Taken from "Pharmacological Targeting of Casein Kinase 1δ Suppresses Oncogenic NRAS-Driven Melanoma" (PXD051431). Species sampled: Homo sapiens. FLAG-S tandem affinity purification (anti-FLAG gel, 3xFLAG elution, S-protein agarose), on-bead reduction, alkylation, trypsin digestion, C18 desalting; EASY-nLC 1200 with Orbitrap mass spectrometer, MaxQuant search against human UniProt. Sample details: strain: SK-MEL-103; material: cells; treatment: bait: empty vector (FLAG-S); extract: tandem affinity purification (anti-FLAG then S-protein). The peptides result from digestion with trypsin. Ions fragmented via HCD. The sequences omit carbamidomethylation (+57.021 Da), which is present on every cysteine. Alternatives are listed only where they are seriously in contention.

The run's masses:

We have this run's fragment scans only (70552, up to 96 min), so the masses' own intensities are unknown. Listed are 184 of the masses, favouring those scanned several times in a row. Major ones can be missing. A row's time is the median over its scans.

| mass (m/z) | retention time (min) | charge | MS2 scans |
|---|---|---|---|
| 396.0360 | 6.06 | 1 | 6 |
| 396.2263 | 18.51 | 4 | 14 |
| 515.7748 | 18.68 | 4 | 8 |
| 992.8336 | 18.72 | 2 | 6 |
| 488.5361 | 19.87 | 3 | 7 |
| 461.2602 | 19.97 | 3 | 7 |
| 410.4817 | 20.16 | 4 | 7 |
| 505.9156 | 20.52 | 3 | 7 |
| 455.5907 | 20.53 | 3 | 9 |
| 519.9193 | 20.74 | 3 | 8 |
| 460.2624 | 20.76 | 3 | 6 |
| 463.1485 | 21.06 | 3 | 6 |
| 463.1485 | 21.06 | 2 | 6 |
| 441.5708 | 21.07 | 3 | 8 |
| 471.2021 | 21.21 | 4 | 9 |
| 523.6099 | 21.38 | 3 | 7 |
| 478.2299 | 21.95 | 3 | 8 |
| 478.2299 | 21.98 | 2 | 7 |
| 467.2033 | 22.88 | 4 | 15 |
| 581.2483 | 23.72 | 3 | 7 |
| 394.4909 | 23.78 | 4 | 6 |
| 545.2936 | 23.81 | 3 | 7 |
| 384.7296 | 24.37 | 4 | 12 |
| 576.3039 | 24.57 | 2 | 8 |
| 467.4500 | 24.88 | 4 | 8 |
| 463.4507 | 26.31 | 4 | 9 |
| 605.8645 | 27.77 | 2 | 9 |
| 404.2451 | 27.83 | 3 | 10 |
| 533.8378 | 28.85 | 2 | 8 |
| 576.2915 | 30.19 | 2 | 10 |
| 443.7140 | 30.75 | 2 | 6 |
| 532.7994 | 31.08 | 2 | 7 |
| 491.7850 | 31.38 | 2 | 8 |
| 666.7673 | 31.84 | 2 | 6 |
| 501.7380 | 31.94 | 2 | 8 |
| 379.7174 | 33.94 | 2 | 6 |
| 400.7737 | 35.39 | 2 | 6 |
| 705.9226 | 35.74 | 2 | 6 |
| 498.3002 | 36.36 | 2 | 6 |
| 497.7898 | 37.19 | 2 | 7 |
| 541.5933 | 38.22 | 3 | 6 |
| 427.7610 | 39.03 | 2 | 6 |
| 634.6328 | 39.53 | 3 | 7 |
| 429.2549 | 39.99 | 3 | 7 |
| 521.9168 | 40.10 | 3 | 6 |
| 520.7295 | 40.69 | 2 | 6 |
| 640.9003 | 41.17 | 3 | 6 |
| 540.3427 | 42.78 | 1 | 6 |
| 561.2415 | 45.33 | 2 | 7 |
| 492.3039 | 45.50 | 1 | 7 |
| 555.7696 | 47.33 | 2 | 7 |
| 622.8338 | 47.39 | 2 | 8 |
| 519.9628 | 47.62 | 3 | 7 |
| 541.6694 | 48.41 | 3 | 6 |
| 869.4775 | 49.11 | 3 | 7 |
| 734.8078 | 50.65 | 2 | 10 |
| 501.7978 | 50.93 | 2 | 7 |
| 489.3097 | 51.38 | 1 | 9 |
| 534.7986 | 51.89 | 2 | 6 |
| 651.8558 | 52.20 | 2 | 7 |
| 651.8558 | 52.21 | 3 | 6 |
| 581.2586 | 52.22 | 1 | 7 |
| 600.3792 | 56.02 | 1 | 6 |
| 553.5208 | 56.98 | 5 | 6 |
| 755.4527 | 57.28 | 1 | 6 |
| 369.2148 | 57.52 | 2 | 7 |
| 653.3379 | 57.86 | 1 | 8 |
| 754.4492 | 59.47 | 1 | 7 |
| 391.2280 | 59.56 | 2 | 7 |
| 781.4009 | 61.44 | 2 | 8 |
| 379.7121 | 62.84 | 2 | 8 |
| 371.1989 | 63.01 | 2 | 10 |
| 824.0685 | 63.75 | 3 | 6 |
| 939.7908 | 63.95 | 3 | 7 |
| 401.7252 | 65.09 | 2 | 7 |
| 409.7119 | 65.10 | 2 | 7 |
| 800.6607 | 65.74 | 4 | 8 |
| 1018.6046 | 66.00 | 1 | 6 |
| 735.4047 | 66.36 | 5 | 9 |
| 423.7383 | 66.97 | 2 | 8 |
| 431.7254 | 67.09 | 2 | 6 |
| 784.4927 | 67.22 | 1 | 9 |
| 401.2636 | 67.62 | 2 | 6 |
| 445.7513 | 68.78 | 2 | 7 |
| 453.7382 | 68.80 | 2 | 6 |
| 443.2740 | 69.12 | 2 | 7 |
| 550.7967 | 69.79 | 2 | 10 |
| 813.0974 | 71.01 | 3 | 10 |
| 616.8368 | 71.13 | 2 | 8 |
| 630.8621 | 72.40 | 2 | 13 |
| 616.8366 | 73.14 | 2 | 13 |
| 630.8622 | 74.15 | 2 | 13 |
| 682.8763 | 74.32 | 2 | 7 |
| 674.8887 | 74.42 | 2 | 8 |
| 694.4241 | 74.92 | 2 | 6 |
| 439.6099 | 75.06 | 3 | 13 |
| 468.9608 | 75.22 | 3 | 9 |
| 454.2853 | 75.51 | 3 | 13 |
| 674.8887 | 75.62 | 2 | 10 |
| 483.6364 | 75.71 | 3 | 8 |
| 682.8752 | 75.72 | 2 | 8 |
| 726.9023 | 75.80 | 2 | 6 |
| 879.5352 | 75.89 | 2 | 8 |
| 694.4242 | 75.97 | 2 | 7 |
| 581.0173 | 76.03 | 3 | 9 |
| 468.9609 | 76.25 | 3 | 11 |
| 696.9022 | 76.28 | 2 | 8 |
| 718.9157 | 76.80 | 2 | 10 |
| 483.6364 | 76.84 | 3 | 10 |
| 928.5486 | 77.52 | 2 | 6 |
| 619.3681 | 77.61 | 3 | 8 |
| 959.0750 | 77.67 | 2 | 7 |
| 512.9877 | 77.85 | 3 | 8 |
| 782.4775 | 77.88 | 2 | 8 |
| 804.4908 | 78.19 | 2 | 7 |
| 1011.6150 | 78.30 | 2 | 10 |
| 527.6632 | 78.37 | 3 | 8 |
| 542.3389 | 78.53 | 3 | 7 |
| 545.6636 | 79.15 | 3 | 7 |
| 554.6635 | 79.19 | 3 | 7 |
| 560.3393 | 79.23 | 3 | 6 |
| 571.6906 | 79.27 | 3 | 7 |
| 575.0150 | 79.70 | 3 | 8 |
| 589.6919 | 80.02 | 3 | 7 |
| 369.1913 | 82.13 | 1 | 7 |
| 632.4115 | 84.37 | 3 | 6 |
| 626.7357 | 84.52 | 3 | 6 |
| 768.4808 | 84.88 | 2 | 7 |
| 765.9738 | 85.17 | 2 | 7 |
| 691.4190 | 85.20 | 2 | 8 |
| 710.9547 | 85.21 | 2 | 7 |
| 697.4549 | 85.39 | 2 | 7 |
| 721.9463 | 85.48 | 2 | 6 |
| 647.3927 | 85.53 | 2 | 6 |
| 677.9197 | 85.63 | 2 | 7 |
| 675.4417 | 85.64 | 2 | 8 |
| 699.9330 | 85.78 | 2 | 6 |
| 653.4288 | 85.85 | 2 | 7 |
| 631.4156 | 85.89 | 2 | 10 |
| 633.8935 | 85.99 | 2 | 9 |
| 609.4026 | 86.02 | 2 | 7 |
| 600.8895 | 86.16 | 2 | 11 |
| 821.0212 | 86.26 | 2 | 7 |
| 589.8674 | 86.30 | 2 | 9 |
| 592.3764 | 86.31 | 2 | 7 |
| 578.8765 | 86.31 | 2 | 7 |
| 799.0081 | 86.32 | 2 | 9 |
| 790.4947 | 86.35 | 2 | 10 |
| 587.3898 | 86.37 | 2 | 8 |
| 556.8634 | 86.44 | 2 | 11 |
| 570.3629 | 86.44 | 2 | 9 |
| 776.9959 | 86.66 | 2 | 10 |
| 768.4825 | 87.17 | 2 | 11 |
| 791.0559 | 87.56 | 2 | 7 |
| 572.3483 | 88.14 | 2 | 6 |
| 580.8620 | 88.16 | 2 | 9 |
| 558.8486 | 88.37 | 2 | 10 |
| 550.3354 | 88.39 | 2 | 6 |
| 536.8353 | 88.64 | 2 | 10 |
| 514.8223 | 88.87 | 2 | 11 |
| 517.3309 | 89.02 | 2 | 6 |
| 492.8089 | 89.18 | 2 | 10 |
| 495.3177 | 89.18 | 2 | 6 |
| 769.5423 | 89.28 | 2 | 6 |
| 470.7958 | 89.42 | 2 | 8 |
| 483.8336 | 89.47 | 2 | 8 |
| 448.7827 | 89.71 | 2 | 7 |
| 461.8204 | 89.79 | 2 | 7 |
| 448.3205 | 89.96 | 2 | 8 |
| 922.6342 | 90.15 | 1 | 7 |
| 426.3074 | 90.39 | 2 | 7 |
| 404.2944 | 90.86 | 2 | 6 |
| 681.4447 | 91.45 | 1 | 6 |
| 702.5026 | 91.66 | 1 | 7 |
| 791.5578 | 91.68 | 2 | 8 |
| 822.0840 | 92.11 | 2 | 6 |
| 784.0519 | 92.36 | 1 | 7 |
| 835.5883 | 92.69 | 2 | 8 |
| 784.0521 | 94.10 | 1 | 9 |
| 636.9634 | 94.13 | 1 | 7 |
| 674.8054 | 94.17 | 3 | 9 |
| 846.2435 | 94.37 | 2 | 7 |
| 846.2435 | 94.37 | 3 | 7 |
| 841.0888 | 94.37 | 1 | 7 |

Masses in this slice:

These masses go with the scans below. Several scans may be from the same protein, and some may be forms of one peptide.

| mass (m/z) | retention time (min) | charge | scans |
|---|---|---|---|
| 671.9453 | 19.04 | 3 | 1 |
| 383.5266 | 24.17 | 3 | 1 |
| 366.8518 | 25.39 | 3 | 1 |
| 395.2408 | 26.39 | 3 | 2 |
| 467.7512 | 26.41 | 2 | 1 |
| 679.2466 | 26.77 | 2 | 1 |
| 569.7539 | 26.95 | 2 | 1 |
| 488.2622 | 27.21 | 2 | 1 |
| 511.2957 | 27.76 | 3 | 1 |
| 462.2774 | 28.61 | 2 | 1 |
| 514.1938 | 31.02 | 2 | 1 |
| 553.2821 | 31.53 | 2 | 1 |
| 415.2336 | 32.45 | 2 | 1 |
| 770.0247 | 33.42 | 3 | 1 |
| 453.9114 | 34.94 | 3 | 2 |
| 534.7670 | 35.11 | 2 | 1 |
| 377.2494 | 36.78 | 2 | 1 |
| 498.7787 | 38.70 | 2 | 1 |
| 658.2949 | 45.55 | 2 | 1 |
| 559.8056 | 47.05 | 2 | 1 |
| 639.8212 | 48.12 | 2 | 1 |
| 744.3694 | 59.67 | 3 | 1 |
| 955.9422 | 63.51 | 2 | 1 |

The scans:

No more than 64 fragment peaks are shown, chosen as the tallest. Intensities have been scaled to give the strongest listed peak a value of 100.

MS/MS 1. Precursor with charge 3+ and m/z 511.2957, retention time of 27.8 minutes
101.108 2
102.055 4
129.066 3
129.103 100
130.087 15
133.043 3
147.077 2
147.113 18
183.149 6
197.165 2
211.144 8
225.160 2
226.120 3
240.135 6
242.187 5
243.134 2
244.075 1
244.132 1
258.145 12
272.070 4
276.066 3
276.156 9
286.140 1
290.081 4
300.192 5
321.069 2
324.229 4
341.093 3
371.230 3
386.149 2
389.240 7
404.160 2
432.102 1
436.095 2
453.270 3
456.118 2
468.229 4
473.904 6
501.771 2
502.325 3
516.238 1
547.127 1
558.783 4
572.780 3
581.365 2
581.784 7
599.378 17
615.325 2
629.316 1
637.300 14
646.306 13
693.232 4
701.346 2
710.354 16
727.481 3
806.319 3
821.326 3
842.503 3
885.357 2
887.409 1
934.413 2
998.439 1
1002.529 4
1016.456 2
Marked peaks: -
Peptide: not identified
A peptide near this m/z would explain some peaks: LKECCDKPLLEK (3+, m/z 511.60): y1 147.113, b2 242.187, y2 276.156, b3 371.230, y3 389.240, y4 502.325, y5 599.378, b6 806.319, y7 842.503, b7 934.413, y8 1002.529

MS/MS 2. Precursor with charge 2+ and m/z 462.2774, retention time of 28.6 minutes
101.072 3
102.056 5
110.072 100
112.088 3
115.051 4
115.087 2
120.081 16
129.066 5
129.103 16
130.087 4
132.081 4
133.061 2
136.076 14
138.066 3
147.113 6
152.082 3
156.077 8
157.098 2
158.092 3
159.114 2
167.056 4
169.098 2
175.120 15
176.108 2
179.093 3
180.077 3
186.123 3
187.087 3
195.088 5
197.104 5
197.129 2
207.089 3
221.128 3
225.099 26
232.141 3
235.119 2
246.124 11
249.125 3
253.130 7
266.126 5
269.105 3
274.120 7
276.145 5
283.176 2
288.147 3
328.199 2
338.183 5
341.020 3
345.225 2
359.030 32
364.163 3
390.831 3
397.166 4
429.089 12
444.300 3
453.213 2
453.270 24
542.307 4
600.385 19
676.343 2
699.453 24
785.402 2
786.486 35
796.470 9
Marked peaks: immonium H 110.072, immonium R-NH3 112.088, int(VG-CO) 129.103, int(VG) 157.098, y1-NH3 158.092, y1 175.120, a2 197.104, b2-H2O 207.089, b2 225.099, y2 232.141, y3-NH3 328.199, y3 345.225, precursor-H2O^2 453.270, y6 600.385, y7 699.453, y8 786.486
Peptide: HSVGVVIGR - 99%
Source protein: Far upstream element-binding protein 2 (KHSRP, Q92945)

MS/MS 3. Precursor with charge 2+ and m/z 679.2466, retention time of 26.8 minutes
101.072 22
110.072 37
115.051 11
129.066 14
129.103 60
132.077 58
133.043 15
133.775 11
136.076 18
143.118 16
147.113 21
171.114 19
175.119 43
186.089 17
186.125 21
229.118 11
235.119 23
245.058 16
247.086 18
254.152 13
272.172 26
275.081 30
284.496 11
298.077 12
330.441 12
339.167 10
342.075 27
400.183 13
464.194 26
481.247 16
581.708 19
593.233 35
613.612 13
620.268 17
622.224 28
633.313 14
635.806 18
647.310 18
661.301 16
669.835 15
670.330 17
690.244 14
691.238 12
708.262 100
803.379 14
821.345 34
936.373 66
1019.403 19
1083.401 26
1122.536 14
Marked peaks: immonium C(cam) 133.043, y1 175.119, a2 247.086, b2 275.081, y3 464.194, y4 593.233, y9^2 622.224, y5-NH3 691.238, y5 708.262, y6 821.345, y7 936.373, y8 1083.401
Peptide: NCM[Oxidation]DIDECER - 99%
Source protein: Fibrillin-2 (FBN2, P35556)

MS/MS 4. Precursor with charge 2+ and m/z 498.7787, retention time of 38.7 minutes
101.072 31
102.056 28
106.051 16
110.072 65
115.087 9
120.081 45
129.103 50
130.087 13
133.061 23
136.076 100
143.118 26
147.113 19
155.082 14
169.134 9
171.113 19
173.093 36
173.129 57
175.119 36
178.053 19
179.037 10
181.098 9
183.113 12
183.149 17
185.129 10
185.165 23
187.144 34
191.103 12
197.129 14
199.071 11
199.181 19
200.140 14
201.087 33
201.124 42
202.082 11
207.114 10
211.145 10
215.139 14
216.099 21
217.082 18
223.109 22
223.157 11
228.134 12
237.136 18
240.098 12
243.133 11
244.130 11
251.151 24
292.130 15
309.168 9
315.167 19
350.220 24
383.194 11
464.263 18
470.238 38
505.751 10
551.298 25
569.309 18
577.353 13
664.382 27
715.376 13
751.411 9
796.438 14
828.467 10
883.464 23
Marked peaks: immonium H 110.072, y1 133.061, a2 173.129, b2-H2O 183.113, b2 201.124, y2-H2O 202.082, b3 315.167, int(IVH) 350.220, int(NIVH) 464.263, y4 470.238, y5-H2O 551.298, y5 569.309, b6 664.382, y7 796.438, y8 883.464
Peptide: ISNIVHISN - 99%
Source protein: Apoptotic chromatin condensation inducer in the nucleus (ACIN1, Q9UKV3)

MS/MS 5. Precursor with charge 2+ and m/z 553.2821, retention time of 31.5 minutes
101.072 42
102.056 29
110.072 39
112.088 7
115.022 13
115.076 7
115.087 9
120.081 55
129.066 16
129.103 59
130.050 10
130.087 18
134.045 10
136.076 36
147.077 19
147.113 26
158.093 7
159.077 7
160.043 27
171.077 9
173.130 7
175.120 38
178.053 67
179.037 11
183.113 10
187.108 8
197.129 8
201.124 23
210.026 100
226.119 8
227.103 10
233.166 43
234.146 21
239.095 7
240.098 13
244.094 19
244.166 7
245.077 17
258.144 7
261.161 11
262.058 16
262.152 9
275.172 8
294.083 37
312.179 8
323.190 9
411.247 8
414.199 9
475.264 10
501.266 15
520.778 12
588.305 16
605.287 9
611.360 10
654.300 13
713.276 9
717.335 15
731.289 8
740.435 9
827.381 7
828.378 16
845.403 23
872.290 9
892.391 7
Marked peaks: immonium Q 101.072, immonium E 102.056, immonium F 120.081, y1-H2O 129.103, y1-NH3 130.087, y1 147.113, a2 233.166, y2-NH3 258.144, b2 261.161, y2 275.172, y7-H2O^2 414.199, y4 501.266, y5 588.305, b5 605.287, y6 717.335, y7-H2O 827.381, y7-NH3 828.378, y7 845.403
Peptide: LFQESPEQK - 99%
Source protein: Band 4.1-like protein 2 (EPB41L2, O43491)

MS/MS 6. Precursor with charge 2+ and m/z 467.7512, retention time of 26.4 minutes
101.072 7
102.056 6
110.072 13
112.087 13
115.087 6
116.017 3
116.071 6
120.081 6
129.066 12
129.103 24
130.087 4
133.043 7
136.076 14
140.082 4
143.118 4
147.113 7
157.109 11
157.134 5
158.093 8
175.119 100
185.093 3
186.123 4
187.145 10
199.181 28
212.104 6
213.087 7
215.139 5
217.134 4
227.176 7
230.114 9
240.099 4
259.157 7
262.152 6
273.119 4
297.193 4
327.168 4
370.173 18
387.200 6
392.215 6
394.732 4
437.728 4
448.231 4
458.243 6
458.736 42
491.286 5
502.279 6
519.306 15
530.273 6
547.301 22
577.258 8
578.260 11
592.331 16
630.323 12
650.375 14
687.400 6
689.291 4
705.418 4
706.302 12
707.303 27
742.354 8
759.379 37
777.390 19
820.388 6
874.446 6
Marked peaks: a1 102.056, immonium R-NH3 112.087, y1-H2O 157.109, y1-NH3 158.093, y1 175.119, b3-NH3 370.173, b3 387.200, precursor-H2O^2 458.243, precursor-NH3^2 458.736, y4-NH3 530.273, y4 547.301, b6-NH3 742.354, b6 759.379
Peptide: ERTRSER picked at isotope +1 - 60%
Source protein: Apoptotic chromatin condensation inducer in the nucleus (ACIN1, Q9UKV3), if the peptide is right

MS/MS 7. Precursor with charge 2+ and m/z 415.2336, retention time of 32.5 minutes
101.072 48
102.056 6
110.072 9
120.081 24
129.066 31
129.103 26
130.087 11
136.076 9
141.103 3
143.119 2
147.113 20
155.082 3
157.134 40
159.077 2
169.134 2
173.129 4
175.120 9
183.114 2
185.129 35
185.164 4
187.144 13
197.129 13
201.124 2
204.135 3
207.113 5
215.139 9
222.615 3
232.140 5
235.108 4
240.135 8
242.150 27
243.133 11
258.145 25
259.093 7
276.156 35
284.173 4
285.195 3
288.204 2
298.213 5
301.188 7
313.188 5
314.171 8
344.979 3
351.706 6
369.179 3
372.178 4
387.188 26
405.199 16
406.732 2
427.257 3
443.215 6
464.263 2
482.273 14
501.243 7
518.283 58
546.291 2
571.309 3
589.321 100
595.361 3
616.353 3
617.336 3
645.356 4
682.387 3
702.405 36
Marked peaks: immonium H 110.072, immonium F 120.081, y1-H2O 129.103, y1-NH3 130.087, y1 147.113, a2 207.113, b2 235.108, y2 284.173, y4-H2O 464.263, y4 482.273, b5 546.291, y5 595.361, y6 682.387
Peptide: FSIPTHK - 75%
Source protein: Far upstream element-binding protein 2 (KHSRP, Q92945), if the peptide is right

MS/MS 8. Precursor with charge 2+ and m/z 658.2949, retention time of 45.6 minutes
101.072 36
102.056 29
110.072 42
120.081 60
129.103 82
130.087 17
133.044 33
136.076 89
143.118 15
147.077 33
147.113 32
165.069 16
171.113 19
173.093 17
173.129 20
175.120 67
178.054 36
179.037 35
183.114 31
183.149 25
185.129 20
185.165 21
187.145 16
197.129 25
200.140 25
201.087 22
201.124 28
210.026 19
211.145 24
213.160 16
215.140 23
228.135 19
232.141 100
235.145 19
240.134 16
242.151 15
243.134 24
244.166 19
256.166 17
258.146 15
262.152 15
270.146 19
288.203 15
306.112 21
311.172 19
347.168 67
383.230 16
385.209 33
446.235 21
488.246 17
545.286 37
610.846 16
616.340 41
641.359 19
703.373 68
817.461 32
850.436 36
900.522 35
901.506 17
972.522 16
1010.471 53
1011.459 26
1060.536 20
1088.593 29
Marked peaks: immonium F 120.081, immonium C(cam) 133.044, y1 175.120, y2 232.141, int(SGL-H2O) 240.134, int(SGL) 258.146, b3 306.112, y3 347.168, int(GLVN[Deamidated]) 385.209, y4 446.235, y6 616.340, y7 703.373, y8 850.436, y9 1010.471
Peptide: TGM[Oxidation]CFSGLVN[Deamidated]GR - 99%
Source protein: Fibrillin-2 (FBN2, P35556)

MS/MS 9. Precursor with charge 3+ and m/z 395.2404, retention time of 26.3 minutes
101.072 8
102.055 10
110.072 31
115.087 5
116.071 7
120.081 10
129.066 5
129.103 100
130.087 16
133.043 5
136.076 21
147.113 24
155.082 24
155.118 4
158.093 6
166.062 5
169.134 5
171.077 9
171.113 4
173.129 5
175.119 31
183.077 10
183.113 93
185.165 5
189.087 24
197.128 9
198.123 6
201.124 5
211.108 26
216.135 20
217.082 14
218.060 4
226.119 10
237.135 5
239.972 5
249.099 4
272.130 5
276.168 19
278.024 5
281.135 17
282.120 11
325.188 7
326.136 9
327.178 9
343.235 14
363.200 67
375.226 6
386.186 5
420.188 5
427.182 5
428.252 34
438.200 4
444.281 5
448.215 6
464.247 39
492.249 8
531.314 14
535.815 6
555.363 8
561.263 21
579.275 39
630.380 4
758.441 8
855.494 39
Marked peaks: y1-H2O 129.103, y1-NH3 130.087, y1 147.113, a2 173.129, b2-H2O 183.113, b2 201.124, int(PGA) 226.119, int(PGAV) 325.188, y3 343.235, y9^2 428.252, y4 444.281, y5 531.314, y11^2 535.815, y6 630.380, y8 758.441, y9 855.494
Peptide: ISKPGAVSTPVK - 99%
Source protein: Tight junction protein 1 (TJP1, Q07157)

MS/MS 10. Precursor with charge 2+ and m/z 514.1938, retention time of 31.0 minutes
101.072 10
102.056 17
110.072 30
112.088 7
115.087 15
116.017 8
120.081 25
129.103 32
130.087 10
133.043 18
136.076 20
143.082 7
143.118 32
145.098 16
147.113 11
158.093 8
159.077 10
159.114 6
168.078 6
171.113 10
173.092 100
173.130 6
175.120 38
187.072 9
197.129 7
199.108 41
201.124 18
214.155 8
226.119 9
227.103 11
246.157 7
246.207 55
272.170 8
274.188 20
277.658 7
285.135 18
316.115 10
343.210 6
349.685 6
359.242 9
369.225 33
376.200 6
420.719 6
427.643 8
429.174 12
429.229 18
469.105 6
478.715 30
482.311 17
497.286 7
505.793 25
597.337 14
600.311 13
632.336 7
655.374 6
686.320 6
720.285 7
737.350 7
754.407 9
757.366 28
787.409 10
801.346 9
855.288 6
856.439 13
Marked peaks: -
Peptide: none found

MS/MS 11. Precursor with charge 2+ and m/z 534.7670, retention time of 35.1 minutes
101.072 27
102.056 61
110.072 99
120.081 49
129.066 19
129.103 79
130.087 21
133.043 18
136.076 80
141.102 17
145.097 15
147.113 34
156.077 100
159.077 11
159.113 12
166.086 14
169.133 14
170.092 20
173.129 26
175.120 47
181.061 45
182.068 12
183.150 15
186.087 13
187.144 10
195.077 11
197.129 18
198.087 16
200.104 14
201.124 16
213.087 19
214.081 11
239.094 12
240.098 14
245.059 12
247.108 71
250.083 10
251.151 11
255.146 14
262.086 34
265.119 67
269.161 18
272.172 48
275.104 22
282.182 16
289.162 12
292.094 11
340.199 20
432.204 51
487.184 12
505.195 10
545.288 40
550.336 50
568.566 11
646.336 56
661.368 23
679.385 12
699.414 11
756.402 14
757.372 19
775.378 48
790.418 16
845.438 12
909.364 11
Marked peaks: immonium Q 101.072, immonium E 102.056, immonium H 110.072, y1 156.077, b2-CH4SO 198.087, b2-NH3 245.059, y2-H2O 251.151, b2 262.086, y2 269.161, int(PIA) 282.182, y3 340.199, y5 550.336, y6-H2O 661.368, y6 679.385, y7-NH3 790.418
Peptide: NM[Oxidation]QEPIALH - 99%
Source protein: Coronin-1C (CORO1C, Q9ULV4)

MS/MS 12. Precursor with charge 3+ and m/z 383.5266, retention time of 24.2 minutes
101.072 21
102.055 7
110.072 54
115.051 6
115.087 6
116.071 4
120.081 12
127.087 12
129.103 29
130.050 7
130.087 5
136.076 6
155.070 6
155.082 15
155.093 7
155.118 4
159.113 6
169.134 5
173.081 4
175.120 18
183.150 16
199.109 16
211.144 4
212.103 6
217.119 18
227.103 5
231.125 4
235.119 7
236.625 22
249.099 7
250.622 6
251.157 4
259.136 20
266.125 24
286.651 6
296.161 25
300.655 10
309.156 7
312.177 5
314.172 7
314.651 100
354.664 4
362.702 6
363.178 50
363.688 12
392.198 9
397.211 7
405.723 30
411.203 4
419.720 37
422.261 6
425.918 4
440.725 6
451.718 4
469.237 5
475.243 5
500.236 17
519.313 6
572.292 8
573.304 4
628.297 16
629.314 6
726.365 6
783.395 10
Marked peaks: immonium H 110.072, b2 115.051, immonium Y 136.076, y1 175.120, b3 212.103, y4^2 286.651, int(GPGP) 309.156, y2 312.177, y6^2 363.688, y7^2 392.198, y8^2 440.725, y9^2 469.237, y3 475.243, y4 572.292, y5 629.314, y6 726.365, y7 783.395
Peptide: GGPGPGPGPYHR - 99%
Source protein: Serine/threonine-protein phosphatase 1 regulatory subunit 10 (PPP1R10, Q96QC0)

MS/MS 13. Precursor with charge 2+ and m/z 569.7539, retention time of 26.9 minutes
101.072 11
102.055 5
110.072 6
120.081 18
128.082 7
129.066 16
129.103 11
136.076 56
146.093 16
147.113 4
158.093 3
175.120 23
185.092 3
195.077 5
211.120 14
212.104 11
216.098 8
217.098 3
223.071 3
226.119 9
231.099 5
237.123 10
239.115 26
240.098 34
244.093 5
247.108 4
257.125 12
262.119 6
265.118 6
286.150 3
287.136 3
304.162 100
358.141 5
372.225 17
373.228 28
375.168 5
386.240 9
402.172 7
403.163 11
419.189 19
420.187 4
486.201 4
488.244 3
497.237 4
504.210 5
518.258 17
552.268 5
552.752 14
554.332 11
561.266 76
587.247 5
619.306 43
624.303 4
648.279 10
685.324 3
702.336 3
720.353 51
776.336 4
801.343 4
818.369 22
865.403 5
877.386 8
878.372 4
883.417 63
Marked peaks: immonium Q 101.072, immonium F 120.081, y2 231.099, b2 262.119, y4 488.244, y5 648.279, y6 776.336, y7 877.386
Peptide: FNTQCTRPD - 65%
Source protein: Zinc finger CCCH domain-containing protein 14 (ZC3H14, Q6PJT7), if the peptide is right

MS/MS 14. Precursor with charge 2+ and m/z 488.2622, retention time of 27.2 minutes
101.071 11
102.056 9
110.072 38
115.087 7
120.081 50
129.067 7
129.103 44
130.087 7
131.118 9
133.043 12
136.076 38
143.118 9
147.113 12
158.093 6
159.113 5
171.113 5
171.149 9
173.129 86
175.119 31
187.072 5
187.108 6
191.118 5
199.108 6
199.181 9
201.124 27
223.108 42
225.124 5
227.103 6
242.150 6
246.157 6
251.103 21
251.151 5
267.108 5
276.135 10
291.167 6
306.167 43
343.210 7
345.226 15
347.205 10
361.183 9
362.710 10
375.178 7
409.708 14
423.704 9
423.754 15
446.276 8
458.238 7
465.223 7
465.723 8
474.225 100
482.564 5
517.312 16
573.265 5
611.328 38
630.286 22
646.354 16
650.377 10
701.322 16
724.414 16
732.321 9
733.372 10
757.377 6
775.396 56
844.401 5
Marked peaks: immonium E 102.056, y1-NH3 158.093, a2 173.129, y1 175.119, b2 201.124, int(AVA) 242.150, y3 347.205, y4 446.276, y5 517.312, y6 646.354, y7 775.396
Peptide: TVEEAVATR - 98%
Source protein: Apoptotic chromatin condensation inducer in the nucleus (ACIN1, Q9UKV3)

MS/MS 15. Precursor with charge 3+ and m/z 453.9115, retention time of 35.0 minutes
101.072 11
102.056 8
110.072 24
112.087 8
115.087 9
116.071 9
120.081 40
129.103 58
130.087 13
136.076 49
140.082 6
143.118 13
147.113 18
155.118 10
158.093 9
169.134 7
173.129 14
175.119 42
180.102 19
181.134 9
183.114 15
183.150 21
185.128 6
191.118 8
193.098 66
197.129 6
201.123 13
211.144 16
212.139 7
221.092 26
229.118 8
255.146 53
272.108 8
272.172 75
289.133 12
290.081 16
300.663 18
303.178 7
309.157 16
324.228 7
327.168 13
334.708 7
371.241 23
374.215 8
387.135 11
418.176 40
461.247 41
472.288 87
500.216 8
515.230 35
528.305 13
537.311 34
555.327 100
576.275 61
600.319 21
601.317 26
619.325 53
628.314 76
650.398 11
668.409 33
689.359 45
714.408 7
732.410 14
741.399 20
Marked peaks: immonium E 102.056, immonium R-NH3 112.087, y1-NH3 158.093, y1 175.119, y2-NH3 255.146, b2-NH3 272.108, y2 272.172, b2 289.133, int(PII) 324.228, y3 371.241, int(CEP) 387.135, b3 418.176, int(IM[Oxidation]TV) 461.247, y4 472.288, int(CEPI) 500.216, b4 515.230, y5-CH4SO 555.327, a5 600.319, y5-H2O 601.317, y5 619.325, b5 628.314, y6-CH4SO 668.409, y6 732.410, b6 741.399
Peptide: KCEPIIM[Oxidation]TVPR - 99%
Source protein: Coronin-1C (CORO1C, Q9ULV4) (or a close relative)

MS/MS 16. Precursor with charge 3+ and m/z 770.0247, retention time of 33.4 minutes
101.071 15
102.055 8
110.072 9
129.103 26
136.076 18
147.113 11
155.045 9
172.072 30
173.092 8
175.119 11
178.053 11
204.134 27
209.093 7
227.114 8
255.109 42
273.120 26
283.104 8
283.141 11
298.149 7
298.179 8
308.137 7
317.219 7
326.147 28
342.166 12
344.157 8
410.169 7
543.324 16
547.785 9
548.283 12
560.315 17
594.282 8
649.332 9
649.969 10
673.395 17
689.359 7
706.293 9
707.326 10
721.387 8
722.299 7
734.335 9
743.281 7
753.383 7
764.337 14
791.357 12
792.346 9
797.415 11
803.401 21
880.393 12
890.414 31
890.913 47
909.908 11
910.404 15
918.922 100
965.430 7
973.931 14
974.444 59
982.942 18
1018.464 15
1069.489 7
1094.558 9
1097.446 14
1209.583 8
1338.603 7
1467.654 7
Marked peaks: immonium Q 101.071, immonium E 102.055, immonium Y 136.076, b2-NH3 155.045, b2 172.072, int(TA) 173.092, y1 175.119, b3-H2O 255.109, b3 273.120, int(QGP) 283.141, b4-H2O 326.147, b4 344.157, y9^2 547.785, y9^2 13C 548.283, y5 560.315, y6 689.359, y12^2 734.335, precursor-NH3^3 764.337, y13^2 791.357, y7 803.401, y15^2 890.414, y15^2 13C 890.913, y16-H2O^2 909.908, y16-NH3^2 910.404, y16^2 918.922, y17-H2O^2 973.931, y17-NH3^2 974.444, y17^2 982.942, y18^2 1018.464, y9 1094.558, y10 1209.583, y12 1467.654
Peptide: GNTAQGPTNEEDYKNEGQLSR - 99%
Source protein: Zinc finger protein 391 (ZNF391, Q9UJN7)

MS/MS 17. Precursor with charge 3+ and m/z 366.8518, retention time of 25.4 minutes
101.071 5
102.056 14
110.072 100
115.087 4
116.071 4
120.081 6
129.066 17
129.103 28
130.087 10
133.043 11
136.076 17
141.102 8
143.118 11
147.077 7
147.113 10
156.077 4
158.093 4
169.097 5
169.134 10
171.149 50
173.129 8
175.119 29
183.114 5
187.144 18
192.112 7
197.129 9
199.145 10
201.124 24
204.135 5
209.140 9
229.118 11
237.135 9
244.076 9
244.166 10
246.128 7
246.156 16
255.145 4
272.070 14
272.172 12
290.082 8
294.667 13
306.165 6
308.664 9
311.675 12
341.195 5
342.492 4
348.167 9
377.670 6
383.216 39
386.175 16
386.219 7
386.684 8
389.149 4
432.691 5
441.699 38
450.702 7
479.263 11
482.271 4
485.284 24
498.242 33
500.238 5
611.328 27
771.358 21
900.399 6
Marked peaks: immonium E 102.056, immonium H 110.072, immonium C(cam) 133.043, y1-NH3 158.093, a2 171.149, y1 175.119, y3^2 192.112, b2 199.145, int(VE-CO) 201.124, int(VE) 229.118, y2 246.156, int(EC-H2O) 272.070, int(EC) 290.082, y5^2 306.165, y6-NH3^2 377.670, y3 383.216, int(VEC) 389.149, y7-H2O^2 441.699, y7^2 450.702, y4 498.242, y8^2 500.238, y5 611.328, y6 771.358, y7 900.399
Peptide: VVECLDHAR - 99%
Source protein: Dual specificity protein kinase CLK3 (CLK3, P49761)

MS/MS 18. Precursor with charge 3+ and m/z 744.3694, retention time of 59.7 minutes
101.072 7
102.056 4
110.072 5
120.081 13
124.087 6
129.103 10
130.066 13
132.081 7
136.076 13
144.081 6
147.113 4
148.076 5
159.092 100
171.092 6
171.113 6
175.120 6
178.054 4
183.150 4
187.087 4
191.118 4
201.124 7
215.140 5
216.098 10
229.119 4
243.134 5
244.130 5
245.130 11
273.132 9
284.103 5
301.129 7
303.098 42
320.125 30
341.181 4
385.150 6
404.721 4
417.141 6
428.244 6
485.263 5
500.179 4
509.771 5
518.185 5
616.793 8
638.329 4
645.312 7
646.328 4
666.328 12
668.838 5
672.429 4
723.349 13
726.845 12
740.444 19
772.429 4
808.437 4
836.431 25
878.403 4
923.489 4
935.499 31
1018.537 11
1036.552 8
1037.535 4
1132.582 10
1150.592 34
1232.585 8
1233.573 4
Marked peaks: -
Peptide: unassigned

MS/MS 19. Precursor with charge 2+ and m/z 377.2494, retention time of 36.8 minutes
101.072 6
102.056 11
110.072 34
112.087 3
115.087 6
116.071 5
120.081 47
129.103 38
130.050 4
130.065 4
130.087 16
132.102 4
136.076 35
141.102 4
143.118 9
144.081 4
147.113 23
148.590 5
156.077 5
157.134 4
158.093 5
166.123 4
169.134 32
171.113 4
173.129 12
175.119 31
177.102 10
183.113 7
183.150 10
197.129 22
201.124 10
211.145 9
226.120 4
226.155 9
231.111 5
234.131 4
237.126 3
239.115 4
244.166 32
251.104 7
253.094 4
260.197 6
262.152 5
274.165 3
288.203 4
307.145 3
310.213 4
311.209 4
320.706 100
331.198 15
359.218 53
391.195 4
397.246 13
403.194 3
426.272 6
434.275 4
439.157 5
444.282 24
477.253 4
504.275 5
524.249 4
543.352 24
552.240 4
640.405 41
Marked peaks: y1-H2O 129.103, y1-NH3 130.087, y1 147.113, a2 183.150, b2 211.145, y2-H2O 226.155, y2 244.166, b3 310.213, y6^2 320.706, y3 331.198, int(PVLS) 397.246, y4-H2O 426.272, y4 444.282, y5 543.352, y6 640.405
Peptide: IPVLSPK - 99%
Source protein: Zinc finger CCCH domain-containing protein 14 (ZC3H14, Q6PJT7)

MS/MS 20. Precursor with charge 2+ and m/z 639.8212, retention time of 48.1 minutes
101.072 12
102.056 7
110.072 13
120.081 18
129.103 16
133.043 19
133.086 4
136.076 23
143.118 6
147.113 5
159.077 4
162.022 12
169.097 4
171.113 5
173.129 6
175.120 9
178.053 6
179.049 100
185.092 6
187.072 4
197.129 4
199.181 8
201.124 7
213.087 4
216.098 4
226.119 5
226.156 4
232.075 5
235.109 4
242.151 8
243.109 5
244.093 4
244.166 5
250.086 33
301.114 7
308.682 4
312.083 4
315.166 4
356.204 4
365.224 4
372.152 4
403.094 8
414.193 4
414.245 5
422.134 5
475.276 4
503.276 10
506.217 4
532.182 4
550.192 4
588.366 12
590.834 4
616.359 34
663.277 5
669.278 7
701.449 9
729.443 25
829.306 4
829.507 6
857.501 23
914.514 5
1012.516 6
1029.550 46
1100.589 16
Marked peaks: immonium Q 101.072, immonium F 120.081, immonium C(cam) 133.043, int(DA-CO) 159.077, y1 179.049, int(DA) 187.072, y2-H2O 232.075, int(LQ) 242.151, int(GDA) 244.093, y2 250.086, int(QGD) 301.114, b5^2 308.682, b3 356.204, b6^2 365.224, int(QGDA) 372.152, y4 422.134, a4 475.276, b4 503.276, y5-H2O 532.182, y5 550.192, a5 588.366, b5 616.359, y6 663.277, a6 701.449, b6 729.443, a7 829.507, b7 857.501, b8 914.514, b9-NH3 1012.516, b9 1029.550, b10 1100.589
Peptide: RAQFILQGDAC - 99%
Source protein: Complement C3 (C3, Q2UVX4, Bos taurus), a common contaminant

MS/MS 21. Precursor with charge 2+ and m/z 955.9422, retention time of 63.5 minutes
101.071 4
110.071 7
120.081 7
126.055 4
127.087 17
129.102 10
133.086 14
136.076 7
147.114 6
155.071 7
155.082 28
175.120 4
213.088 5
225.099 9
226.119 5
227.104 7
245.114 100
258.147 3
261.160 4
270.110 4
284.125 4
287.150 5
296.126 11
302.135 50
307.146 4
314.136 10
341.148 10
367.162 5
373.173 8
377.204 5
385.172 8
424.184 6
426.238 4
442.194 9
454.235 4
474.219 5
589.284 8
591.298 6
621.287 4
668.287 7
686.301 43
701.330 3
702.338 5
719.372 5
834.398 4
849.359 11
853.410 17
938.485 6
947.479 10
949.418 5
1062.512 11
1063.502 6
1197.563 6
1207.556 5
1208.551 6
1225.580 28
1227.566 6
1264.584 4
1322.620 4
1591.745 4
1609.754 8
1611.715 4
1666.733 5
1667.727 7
Marked peaks: immonium Q 101.071, immonium F 120.081, int(GP-CO) 127.087, immonium Y 136.076, int(GP) 155.082, int(PD) 213.088, int(AGP) 226.119, y2-H2O 227.104, y2 245.114, int(LF) 261.160, y3-H2O 284.125, y3 302.135, b3-NH3 314.136, y4 373.173, int(PDTA) 385.172, b4-H2O 426.238, int(PDTAG) 442.194, y5 474.219, y7-H2O 668.287, y7 686.301, b6-NH3 702.338, b6 719.372, b7 834.398, y8 849.359, b8 949.418, b9 1062.512, b10-H2O 1207.556, b10-NH3 1208.551, b10 1225.580, b11 1322.620, b14-H2O 1591.745, b14 1609.754, b15 1666.733, b15 13C 1667.727
Peptide: KSDLFQDDLYPDTAGPE - 99%
Source protein: Coronin-1C (CORO1C, Q9ULV4) (or a close relative)

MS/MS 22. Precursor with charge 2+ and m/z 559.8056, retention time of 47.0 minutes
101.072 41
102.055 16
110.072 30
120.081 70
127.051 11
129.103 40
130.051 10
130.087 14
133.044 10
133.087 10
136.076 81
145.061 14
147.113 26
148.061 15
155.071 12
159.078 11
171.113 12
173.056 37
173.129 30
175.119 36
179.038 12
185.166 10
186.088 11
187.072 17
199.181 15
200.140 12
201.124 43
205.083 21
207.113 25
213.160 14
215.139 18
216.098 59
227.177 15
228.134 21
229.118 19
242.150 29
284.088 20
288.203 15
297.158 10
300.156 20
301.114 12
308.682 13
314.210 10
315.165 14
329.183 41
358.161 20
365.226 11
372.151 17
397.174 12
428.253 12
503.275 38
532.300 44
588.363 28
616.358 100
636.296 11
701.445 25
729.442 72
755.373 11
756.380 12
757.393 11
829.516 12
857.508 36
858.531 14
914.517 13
Compared with scan 20, this peptide measures about 160.03 Da lighter. The peaks in common include scan 20's b4, b5, b5^2, b6, b6^2, b7 and b8.
Marked peaks: immonium Q 101.072, immonium F 120.081, y2-H2O 187.072, y2 205.083, int(QGD) 301.114, b5^2 308.682, b6^2 365.226, y4-H2O 372.151, b4 503.275, a5 588.363, b5 616.358, a6 701.445, b6 729.442, b7 857.508, b8 914.517
Peptide: RAQFILQGDA - 98%
Source protein: Complement C3 (C3, Q2UVX4, Bos taurus), a common contaminant

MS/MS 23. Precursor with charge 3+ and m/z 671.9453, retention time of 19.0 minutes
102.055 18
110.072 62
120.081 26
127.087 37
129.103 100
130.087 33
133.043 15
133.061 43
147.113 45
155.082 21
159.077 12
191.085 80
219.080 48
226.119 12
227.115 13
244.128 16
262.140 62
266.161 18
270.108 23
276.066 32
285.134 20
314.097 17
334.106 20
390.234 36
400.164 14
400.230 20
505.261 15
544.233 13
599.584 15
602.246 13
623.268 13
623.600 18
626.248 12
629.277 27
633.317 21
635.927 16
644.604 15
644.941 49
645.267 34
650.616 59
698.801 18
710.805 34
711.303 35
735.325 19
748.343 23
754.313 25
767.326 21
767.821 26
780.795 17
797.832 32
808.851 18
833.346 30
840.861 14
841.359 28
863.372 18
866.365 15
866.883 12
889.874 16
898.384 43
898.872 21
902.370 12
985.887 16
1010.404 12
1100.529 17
Marked peaks: immonium E 102.055, immonium H 110.072, immonium F 120.081, y1-H2O 129.103, y1-NH3 130.087, y1 147.113, b2-CH4SO 155.082, a2 191.085, b2 219.080, y2-H2O 244.128, y2 262.140, b3-CH4SO 270.108, b3 334.106, y3 390.234, int(DFH) 400.164, y4 505.261, y5 633.317, y11^2 698.801, y12-CH4SO^2 735.325, y6 748.343, y12^2 767.326, y12^2 13C 767.821, y13^2 840.861, y13^2 13C 841.359, y7 863.372, y14-NH3^2 889.874, y14^2 898.384, y8 1010.404
Peptide: M[Oxidation]ADFHKEEM[Oxidation]DDQDKDK - 99%
Source protein: Thyroid hormone receptor-associated protein 3 (THRAP3, Q9Y2W1)

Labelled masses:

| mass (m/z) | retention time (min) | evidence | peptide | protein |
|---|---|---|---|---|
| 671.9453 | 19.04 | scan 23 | M[Oxidation]ADFHKEEM[Oxidation]DDQDKDK | THRAP3 |
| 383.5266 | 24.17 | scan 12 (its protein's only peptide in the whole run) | GGPGPGPGPYHR | PPP1R10 (rests on one peptide) |
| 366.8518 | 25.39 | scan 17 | VVECLDHAR | CLK3 |
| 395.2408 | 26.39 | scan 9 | ISKPGAVSTPVK | TJP1 |
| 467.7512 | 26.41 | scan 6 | ERTRSER picked at isotope +1 (uncertain) | ACIN1, if the peptide is right |
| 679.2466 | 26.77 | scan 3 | NCM[Oxidation]DIDECER | FBN2 |
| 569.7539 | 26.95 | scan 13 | FNTQCTRPD (uncertain) | ZC3H14, if the peptide is right |
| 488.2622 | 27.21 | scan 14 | TVEEAVATR | ACIN1 |
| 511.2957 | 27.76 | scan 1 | no label | - |
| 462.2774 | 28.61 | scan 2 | HSVGVVIGR | KHSRP |
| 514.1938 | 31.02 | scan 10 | no label | - |
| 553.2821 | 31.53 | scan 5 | LFQESPEQK | EPB41L2 |
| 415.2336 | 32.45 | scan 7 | FSIPTHK (uncertain) | KHSRP, if the peptide is right |
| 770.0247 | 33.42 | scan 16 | GNTAQGPTNEEDYKNEGQLSR | ZNF391 |
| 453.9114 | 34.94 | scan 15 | KCEPIIM[Oxidation]TVPR | CORO1C (or a close relative) |
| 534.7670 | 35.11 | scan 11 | NM[Oxidation]QEPIALH | CORO1C |
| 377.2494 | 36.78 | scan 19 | IPVLSPK | ZC3H14 |
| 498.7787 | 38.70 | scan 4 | ISNIVHISN | ACIN1 |
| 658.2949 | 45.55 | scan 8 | TGM[Oxidation]CFSGLVN[Deamidated]GR | FBN2 |
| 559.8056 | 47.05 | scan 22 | RAQFILQGDA | C3 of Bos taurus, a contaminant |
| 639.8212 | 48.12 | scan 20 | RAQFILQGDAC | C3 of Bos taurus, a contaminant |
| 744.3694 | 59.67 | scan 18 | no label | - |
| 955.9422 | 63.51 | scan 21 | KSDLFQDDLYPDTAGPE | CORO1C (or a close relative) |

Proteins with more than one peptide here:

- Scans 3 and 8: 2 peptides of Fibrillin-2 (FBN2, P35556). These scans cover residues 363-374 and 1155-1164 of its 2912 residues.
- Scans 4 and 14: 2 peptides of Apoptotic chromatin condensation inducer in the nucleus (ACIN1, Q9UKV3). These scans cover residues 1010-1018 and 1058-1066 of its 1341 residues. Scan 6 may belong here too.
- Scans 11, 15 and 21: 3 peptides of Coronin-1C (CORO1C, Q9ULV4). These scans cover residues 252-260 and 342-369 of its 474 residues. 2 of the peptides could also come from a close relative.
- Scans 20 and 22: 2 peptides of Complement C3 (C3, Q2UVX4, Bos taurus), a common contaminant. These scans cover residues 708-718 of its 1661 residues.